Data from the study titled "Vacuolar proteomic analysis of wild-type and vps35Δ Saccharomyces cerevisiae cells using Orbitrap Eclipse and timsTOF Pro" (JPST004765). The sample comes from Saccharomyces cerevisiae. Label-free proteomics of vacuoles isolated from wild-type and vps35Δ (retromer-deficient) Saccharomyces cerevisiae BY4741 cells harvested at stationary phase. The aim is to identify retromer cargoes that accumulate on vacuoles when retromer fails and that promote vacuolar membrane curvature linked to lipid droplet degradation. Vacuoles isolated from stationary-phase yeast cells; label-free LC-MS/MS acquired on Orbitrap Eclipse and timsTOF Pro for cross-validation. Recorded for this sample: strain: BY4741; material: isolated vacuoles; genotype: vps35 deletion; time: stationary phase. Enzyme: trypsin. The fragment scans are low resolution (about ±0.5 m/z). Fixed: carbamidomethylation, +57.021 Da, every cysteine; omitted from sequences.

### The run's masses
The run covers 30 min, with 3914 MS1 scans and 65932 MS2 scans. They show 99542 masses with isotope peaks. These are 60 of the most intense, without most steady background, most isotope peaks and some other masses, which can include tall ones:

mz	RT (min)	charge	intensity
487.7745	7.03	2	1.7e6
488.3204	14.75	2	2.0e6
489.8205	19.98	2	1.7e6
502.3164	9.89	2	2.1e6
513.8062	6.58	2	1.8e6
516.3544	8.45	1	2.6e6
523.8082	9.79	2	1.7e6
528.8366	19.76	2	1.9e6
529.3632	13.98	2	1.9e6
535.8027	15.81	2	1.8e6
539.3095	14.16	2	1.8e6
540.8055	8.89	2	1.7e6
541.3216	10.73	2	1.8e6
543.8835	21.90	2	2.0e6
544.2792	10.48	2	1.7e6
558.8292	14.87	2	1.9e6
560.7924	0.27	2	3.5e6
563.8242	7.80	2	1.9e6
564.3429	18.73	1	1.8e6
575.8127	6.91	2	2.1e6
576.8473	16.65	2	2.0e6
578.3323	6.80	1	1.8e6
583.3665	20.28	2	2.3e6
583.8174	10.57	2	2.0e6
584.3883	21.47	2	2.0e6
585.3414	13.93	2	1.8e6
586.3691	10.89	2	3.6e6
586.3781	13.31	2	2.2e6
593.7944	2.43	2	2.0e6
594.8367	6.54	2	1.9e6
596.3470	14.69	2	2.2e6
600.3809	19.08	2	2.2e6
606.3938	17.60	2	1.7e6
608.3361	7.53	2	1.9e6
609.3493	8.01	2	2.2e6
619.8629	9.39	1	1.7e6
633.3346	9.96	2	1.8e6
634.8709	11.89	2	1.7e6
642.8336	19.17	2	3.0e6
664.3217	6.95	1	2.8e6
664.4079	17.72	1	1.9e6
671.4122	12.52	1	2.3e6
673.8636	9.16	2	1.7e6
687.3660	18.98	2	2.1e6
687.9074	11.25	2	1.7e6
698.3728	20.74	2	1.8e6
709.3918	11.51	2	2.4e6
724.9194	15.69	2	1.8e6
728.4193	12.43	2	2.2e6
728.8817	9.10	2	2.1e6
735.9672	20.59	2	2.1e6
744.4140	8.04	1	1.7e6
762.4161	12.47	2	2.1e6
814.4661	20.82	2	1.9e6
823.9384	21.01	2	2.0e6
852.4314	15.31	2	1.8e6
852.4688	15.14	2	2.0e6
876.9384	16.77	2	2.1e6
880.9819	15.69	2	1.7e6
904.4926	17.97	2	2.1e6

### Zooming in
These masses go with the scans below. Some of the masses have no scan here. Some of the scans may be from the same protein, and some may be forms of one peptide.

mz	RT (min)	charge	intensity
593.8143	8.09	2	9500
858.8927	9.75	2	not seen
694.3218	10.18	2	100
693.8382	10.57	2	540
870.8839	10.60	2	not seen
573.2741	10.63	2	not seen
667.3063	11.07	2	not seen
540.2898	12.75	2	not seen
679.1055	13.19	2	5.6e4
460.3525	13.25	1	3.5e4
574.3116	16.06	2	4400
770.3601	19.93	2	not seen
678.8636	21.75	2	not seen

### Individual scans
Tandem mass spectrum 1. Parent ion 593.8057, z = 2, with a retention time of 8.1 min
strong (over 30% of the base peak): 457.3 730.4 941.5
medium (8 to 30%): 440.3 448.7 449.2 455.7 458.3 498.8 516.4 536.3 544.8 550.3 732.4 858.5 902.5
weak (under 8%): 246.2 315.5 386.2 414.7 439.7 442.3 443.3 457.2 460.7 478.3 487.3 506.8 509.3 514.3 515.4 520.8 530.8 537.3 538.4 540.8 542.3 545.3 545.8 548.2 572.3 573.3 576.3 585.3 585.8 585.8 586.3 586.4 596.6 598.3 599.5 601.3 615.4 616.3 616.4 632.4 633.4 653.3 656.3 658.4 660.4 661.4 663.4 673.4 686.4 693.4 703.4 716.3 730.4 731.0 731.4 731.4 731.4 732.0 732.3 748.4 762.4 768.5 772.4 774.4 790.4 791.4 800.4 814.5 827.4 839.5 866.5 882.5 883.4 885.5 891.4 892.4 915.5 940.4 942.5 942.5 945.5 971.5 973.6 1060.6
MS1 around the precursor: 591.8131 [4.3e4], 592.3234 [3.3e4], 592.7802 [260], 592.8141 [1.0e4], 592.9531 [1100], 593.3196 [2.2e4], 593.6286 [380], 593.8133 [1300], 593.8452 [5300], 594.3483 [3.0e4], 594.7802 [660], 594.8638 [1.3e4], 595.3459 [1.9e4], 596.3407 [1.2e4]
Sequences that fit: {"DREITDPNVK": "99%"}
Source protein: Transcriptional regulatory protein UME6 (UME6, P39001)
Peak assignments:
  246.2 y2
  457.3 y4
  572.3 y5
  673.4 y6
  915.5 y8
  536.3 y9 2+
  514.3 b4
  615.4 b5
  730.4 b6
  827.4 b7
  941.5 b8
  440.3 y4-NH3
  768.5 y7-H2O
  449.2 y8-H2O 2+
  598.3 b5-NH3
  458.3 y4 M+1
  942.5 b8 M+1

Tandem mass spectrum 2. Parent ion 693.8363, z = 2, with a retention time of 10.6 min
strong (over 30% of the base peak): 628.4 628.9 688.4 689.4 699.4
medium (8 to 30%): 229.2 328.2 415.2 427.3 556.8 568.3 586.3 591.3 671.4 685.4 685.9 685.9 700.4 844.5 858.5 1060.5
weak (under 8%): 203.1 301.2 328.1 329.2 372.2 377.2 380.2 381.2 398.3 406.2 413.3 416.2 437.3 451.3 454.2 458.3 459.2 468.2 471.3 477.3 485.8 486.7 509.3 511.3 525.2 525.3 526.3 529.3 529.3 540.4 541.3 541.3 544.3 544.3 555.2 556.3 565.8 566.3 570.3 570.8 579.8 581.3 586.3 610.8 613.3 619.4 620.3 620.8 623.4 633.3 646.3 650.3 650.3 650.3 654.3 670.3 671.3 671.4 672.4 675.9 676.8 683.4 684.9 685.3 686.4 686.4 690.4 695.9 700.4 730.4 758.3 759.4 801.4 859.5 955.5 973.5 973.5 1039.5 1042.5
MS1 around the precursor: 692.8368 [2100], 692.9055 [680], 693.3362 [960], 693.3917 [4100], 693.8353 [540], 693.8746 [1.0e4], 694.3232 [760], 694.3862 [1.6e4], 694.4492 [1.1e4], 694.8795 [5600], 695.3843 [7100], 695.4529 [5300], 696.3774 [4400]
Sequences that fit: {"MPVSNGIPNESNK": "99%"}
Source protein: Regulator of V-ATPase in vacuolar membrane protein 2 (RAV2, Q03956)
Peak assignments:
  477.3 y4
  591.3 y5
  688.4 y6
  801.4 y7
  858.5 y8
  628.4 y12 2+
  229.2 b2
  328.2 b3
  415.2 b4
  529.3 b5
  586.3 b6
  699.4 b7
  1039.5 b10
  670.3 y6-H2O
  955.5 y9-NH3
  1042.5 y10-NH3
  511.3 b5-H2O
  568.3 b6-H2O
  671.4 a7 or y6-NH3
  416.2 b4 M+1
  689.4 y6 M+1
  700.4 b7 M+1
  859.5 y8 M+1

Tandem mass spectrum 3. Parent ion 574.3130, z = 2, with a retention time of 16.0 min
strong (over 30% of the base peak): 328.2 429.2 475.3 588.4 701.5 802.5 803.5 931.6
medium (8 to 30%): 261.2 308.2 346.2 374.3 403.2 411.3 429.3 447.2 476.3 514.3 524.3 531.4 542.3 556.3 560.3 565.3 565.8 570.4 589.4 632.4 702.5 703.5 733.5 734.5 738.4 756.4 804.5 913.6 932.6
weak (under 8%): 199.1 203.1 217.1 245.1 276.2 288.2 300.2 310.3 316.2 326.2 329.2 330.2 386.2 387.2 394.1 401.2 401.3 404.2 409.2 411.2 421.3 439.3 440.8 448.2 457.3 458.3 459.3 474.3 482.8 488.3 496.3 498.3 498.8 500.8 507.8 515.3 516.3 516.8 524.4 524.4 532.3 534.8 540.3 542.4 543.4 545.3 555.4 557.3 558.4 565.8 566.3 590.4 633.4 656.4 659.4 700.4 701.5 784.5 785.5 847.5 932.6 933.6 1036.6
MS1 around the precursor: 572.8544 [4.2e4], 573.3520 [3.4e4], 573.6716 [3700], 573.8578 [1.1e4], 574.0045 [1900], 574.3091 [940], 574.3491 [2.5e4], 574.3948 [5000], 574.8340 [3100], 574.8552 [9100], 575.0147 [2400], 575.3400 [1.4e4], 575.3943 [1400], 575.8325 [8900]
Sequences that fit: {"DTETLLTINK": "99%"}
Source protein: Chromatin structure-remodeling complex subunit RSC4 (RSC4, Q02206)
Peak assignments:
  261.2 y2
  374.3 y3
  475.3 y4
  588.4 y5
  701.5 y6
  802.5 y7
  931.6 y8
  217.1 b2
  346.2 b3
  447.2 b4
  560.3 b5
  458.3 y4-NH3
  570.4 y5-H2O
  784.5 y7-H2O
  785.5 y7-NH3
  913.6 y8-H2O
  199.1 b2-H2O
  328.2 b3-H2O
  429.2 b4-H2O
  542.3 b5-H2O
  756.4 b7-H2O
  565.3 prec-H2O 2+
  448.2 b4 M+1
  476.3 y4 M+1
  589.4 y5 M+1
  702.5 y6 M+1
  803.5 y7 M+1
  932.6 y8 M+1

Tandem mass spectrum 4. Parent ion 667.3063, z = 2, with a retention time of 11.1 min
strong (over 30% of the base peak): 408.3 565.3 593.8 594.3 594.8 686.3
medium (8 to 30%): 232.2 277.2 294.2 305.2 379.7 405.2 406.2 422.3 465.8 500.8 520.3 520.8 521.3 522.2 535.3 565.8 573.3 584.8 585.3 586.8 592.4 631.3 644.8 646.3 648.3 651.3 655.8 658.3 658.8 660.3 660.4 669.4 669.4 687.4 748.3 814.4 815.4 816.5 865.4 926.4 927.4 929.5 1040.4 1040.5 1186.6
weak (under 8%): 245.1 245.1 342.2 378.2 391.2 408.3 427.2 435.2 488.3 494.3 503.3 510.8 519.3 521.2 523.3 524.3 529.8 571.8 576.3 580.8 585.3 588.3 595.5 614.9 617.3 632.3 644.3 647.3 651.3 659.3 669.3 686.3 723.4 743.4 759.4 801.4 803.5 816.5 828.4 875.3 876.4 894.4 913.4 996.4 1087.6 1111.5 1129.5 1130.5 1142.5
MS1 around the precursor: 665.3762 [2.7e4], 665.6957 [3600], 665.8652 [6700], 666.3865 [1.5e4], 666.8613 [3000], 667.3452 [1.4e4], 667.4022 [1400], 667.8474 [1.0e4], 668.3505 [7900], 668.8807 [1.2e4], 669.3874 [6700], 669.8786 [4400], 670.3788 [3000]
Sequences that fit: {"FGAEDKYDNFK": "99%"}
Source protein: Regulator of V-ATPase in vacuolar membrane protein 2 (RAV2, Q03956)
Peak assignments:
  294.2 y2
  408.3 y3
  523.3 y4
  686.3 y5
  814.4 y6
  929.5 y7
  529.8 y8 2+
  1129.5 y9
  565.3 y9 2+
  1186.6 y10
  593.8 y10 2+
  405.2 b4
  520.3 b5
  648.3 b6
  926.4 b8
  1040.4 b9
  277.2 y2-NH3
  391.2 y3-NH3
  669.3 y5-NH3
  1111.5 y9-H2O
  631.3 b6-NH3
  520.8 b9 2+ or y8-H2O 2+
  658.3 prec-H2O 2+
  687.4 y5 M+1
  815.4 y6 M+1
  1130.5 y9 M+1

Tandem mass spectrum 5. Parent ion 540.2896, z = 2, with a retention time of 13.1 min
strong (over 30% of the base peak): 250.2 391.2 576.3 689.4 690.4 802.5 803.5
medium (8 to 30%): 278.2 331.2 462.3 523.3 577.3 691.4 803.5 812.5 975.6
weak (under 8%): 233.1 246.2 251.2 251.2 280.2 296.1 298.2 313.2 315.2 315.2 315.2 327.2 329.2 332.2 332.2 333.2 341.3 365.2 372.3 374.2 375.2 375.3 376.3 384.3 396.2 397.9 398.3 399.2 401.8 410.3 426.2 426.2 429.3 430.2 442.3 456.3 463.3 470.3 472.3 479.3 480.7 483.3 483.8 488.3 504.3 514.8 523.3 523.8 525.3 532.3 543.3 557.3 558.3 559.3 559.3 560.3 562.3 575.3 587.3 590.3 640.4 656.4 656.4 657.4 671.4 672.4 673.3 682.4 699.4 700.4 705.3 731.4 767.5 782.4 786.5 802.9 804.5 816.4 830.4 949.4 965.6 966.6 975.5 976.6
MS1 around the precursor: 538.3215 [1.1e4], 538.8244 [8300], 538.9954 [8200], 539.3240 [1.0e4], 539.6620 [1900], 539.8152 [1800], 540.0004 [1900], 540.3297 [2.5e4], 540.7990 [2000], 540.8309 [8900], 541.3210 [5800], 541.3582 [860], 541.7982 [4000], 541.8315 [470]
Sequences that fit: {"NYLINSEVK": "99%"}
Source protein: Chromatin structure-remodeling complex subunit RSC4 (RSC4, Q02206)
Peak assignments:
  246.2 y2
  375.3 y3
  462.3 y4
  576.3 y5
  689.4 y6
  802.5 y7
  965.6 y8
  278.2 b2
  391.2 b3
  504.3 b4
  705.3 b6
  558.3 y5-H2O
  671.4 y6-H2O
  374.2 b3-NH3
  816.4 b7-H2O
  250.2 a2
  376.3 y3 M+1
  577.3 y5 M+1
  690.4 y6 M+1

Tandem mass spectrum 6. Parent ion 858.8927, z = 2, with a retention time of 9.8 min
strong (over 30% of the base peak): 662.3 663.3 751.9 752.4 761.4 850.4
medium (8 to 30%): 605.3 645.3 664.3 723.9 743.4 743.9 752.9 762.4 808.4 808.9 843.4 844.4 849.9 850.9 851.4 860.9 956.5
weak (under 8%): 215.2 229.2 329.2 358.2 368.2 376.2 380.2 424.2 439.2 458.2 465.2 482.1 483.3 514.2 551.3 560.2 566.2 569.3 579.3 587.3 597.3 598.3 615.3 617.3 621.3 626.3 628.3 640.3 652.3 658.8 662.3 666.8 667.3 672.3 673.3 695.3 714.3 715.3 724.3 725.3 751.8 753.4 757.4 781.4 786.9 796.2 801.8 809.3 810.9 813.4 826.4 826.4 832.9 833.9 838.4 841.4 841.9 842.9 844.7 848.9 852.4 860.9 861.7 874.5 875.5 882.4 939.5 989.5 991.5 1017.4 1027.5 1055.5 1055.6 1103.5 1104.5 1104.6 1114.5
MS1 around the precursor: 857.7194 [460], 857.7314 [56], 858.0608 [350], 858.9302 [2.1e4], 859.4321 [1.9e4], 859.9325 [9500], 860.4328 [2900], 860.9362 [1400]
Sequences that fit: {"TIGGGNNNDIVGNDNDK": "99%"}
Source protein: Chromatin structure-remodeling complex subunit RSC4 (RSC4, Q02206)
Peak assignments:
  376.2 y3
  605.3 y5
  662.3 y6
  761.4 y7
  874.5 y8
  989.5 y9
  1103.5 y10
  751.9 y15 2+
  808.4 y16 2+
  215.2 b2
  329.2 b4
  843.4 b9
  956.5 b10
  1055.5 b11
  645.3 y6-NH3
  743.4 y7-H2O
  368.2 b5-H2O
  483.3 b6-NH3
  597.3 b7-NH3
  826.4 b9-NH3
  939.5 b10-NH3
  849.9 prec-H2O 2+
  663.3 y6 M+1
  762.4 y7 M+1
  844.4 b9 M+1
  875.5 y8 M+1
  1104.5 y10 M+1

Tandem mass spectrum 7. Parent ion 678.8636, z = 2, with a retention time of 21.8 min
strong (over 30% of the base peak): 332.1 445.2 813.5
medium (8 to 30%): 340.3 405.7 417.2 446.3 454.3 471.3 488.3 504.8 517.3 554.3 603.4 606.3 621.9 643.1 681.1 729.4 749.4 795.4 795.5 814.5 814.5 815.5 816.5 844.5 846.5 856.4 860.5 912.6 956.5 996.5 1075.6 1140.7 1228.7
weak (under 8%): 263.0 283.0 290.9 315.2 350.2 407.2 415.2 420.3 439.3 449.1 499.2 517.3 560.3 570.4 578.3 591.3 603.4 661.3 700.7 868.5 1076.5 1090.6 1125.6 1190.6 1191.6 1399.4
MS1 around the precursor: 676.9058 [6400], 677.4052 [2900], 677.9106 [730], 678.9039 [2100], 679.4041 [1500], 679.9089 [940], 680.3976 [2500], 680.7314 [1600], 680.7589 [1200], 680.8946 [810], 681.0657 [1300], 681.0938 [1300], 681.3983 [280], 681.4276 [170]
Sequences that fit: {"DTDIVPIDELVK": "99%"}
Source protein: DNA polymerase epsilon subunit B (DPB2, P24482)
Peak assignments:
  488.3 y4
  603.4 y5
  813.5 y7
  912.6 y8
  1140.7 y10
  332.1 b3
  445.2 b4
  471.3 y4-NH3
  795.5 y7-H2O
  315.2 b3-NH3
  417.2 a4
  446.3 b4 M+1
  814.5 y7 M+1

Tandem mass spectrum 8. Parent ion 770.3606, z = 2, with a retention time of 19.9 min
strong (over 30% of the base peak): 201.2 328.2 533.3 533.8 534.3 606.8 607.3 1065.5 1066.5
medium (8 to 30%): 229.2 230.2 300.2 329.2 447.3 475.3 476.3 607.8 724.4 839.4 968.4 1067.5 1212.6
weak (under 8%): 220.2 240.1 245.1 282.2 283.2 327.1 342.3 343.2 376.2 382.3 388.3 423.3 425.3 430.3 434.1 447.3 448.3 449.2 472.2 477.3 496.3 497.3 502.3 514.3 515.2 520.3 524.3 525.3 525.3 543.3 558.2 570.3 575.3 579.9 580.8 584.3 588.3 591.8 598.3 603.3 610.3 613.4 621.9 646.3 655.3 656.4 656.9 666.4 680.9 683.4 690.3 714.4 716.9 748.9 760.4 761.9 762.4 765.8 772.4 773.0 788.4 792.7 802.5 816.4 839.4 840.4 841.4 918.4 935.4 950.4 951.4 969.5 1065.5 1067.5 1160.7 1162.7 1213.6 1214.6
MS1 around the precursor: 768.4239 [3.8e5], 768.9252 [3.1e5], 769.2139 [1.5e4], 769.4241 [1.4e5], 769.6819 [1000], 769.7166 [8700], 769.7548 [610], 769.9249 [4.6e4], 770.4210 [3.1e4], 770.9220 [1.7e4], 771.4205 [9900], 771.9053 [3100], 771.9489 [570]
Sequences that fit: {"DLVFPEDNNFAMK": "98%"}
Source protein: Regulator of V-ATPase in vacuolar membrane protein 2 (RAV2, Q03956)
Peak assignments:
  496.3 y4
  610.3 y5
  724.4 y6
  839.4 y7
  968.4 y8
  1065.5 y9
  533.3 y9 2+
  1212.6 y10
  606.8 y10 2+
  229.2 b2
  328.2 b3
  475.3 b4
  816.4 b7
  950.4 y8-H2O
  683.4 b6-H2O
  201.2 a2
  300.2 a3
  447.3 a4
  497.3 y4 M+1
  969.5 y8 M+1
  1066.5 y9 M+1
  1213.6 y10 M+1

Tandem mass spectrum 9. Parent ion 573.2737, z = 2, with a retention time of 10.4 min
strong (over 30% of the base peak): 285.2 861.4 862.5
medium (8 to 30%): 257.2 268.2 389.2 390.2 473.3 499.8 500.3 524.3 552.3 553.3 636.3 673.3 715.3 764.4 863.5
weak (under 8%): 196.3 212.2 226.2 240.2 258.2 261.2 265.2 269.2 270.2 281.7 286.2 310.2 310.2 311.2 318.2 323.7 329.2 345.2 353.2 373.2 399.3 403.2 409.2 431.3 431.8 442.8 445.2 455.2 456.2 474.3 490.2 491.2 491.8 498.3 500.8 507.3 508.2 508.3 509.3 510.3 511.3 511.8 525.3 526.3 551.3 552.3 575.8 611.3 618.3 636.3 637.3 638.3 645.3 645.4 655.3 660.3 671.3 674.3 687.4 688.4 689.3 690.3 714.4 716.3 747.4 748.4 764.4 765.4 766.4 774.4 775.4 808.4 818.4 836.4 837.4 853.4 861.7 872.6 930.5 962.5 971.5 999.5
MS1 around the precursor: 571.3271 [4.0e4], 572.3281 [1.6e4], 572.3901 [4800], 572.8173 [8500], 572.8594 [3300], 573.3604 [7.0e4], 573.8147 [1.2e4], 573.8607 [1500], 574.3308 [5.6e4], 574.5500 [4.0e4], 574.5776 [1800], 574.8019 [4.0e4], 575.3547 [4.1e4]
Sequences that fit: {"FHPQYYYK": "99%"}
Source protein: Chromatin structure-remodeling complex subunit RSC4 (RSC4, Q02206)
Peak assignments:
  310.2 y2
  473.3 y3
  636.3 y4
  764.4 y5
  861.4 y6
  431.3 y6 2+
  499.8 y7 2+
  285.2 b2
  510.3 b4
  673.3 b5
  618.3 y4-H2O
  747.4 y5-NH3
  268.2 b2-NH3
  257.2 a2
  645.3 a5
  808.4 a6
  474.3 y3 M+1
  511.3 b4 M+1
  637.3 y4 M+1
  674.3 b5 M+1
  748.4 y5-NH3 M+1
  765.4 y5 M+1

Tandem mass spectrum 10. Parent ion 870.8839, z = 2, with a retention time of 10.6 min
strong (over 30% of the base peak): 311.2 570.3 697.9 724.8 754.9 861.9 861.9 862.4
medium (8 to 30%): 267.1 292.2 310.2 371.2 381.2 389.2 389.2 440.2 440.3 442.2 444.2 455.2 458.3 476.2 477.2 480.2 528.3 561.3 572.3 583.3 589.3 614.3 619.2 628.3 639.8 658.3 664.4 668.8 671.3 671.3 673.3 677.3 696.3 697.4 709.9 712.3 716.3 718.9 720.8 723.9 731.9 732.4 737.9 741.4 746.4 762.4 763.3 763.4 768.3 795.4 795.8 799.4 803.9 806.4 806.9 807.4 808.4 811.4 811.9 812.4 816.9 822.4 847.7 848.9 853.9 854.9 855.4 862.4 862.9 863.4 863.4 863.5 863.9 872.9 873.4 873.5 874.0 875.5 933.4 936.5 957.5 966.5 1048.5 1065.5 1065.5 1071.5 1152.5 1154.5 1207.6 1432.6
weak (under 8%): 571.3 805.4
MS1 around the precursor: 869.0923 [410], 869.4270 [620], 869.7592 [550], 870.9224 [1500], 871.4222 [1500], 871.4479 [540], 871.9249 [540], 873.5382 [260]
Sequences that fit: {"EMQSLSEQHTMEYK": "99%"}
Source protein: Chromatin structure-remodeling complex subunit RSC4 (RSC4, Q02206)
Peak assignments:
  310.2 y2
  570.3 y4
  671.3 y5
  808.4 y6
  936.5 y7
  1065.5 y8
  1152.5 y9
  389.2 b3
  476.2 b4
  589.3 b5
  805.4 b7
  933.4 b8
  292.2 y2-H2O
  371.2 b3-H2O
  458.3 b4-H2O
  572.3 b5-NH3
  658.3 b6-H2O
  1154.5 b10-NH3
  561.3 a5
  861.9 prec-H2O 2+

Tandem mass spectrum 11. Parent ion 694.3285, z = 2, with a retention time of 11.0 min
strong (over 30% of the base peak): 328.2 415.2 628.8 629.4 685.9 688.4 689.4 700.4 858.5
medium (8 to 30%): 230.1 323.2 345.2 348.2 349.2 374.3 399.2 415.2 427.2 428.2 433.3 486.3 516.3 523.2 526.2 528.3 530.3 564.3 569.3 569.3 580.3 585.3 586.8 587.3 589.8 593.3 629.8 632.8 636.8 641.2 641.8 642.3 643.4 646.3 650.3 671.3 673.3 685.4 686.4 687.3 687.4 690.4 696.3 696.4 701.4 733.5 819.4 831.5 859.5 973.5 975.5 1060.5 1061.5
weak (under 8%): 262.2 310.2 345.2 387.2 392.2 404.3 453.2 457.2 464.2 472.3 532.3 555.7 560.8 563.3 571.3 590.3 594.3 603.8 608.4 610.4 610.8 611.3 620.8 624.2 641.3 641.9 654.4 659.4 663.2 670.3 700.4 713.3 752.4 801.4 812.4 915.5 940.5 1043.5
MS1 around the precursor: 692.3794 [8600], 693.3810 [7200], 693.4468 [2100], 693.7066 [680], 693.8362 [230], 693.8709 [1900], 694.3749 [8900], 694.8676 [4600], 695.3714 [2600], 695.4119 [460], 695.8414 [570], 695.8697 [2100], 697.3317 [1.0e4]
Against scan 2, this peptide measures about 0.98 Da heavier. Recurring here: scan 2's b3, b4, y6, y7, y8 and y12 2+.
Sequences that fit: {"MPVSN(deam)GIPNESNK": "99%"}
Source protein: Regulator of V-ATPase in vacuolar membrane protein 2 (RAV2, Q03956)
Peak assignments:
  348.2 y3
  688.4 y6
  801.4 y7
  858.5 y8
  973.5 y9
  1060.5 y10
  580.3 y11 2+
  628.8 y12 2+
  328.2 b3
  415.2 b4
  530.3 b5
  587.3 b6
  700.4 b7
  670.3 y6-H2O
  671.3 y6-NH3
  1043.5 y10-NH3
  310.2 b3-H2O
  569.3 b6-H2O
  387.2 a4
  685.4 prec-H2O 2+
  689.4 y6 M+1
  859.5 y8 M+1
  1061.5 y10 M+1

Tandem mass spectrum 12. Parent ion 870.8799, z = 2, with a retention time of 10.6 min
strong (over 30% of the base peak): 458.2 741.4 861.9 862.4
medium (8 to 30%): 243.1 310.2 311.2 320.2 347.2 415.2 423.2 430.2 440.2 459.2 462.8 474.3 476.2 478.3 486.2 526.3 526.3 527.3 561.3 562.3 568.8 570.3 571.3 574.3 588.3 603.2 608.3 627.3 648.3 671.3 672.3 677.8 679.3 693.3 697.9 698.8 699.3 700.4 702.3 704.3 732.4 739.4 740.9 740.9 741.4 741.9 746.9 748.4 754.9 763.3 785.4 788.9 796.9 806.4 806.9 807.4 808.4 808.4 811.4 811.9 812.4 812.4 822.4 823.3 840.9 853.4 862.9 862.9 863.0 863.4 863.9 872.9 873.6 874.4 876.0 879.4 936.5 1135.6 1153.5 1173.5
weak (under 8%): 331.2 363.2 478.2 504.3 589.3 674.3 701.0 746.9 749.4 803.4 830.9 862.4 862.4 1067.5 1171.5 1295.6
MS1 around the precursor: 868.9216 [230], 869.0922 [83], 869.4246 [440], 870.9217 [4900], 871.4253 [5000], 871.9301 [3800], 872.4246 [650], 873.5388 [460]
Same precursor as scan 10 and at about the same time. Recurring here: that scan's b4, y2, y4, y5, y6 and y7.
Sequences that fit: {"EMQSLSEQHTMEYK": "99%"}
Source protein: Chromatin structure-remodeling complex subunit RSC4 (RSC4, Q02206)
Peak assignments:
  310.2 y2
  570.3 y4
  671.3 y5
  808.4 y6
  936.5 y7
  740.9 y12 2+
  806.4 y13 2+
  476.2 b4
  1171.5 b10
  243.1 b2-H2O
  458.2 b4-H2O
  1153.5 b10-H2O
  561.3 a5
  648.3 a6
  861.9 prec-H2O 2+

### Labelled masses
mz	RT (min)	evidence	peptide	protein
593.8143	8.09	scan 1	DREITDPNVK	UME6
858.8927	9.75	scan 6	TIGGGNNNDIVGNDNDK	RSC4
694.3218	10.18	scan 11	MPVSN(deam)GIPNESNK	RAV2
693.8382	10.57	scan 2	MPVSNGIPNESNK	RAV2
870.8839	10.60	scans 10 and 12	EMQSLSEQHTMEYK	RSC4
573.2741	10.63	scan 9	FHPQYYYK	RSC4
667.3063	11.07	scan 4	FGAEDKYDNFK	RAV2
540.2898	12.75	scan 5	NYLINSEVK	RSC4
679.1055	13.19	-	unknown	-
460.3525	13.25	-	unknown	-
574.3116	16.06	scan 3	DTETLLTINK	RSC4
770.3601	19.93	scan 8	DLVFPEDNNFAMK	RAV2
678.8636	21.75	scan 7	DTDIVPIDELVK	DPB2

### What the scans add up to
- Scans 2, 4, 8 and 11: 3 peptides of Regulator of V-ATPase in vacuolar membrane protein 2 (RAV2, Q03956). These scans cover residues 11-21, 61-73 and 174-186 of its 351 residues.
- Scans 3, 5, 6, 9, 10 and 12: 5 peptides of Chromatin structure-remodeling complex subunit RSC4 (RSC4, Q02206). These scans cover residues 88-95, 164-172, 433-446, 521-530 and 567-583 of its 625 residues.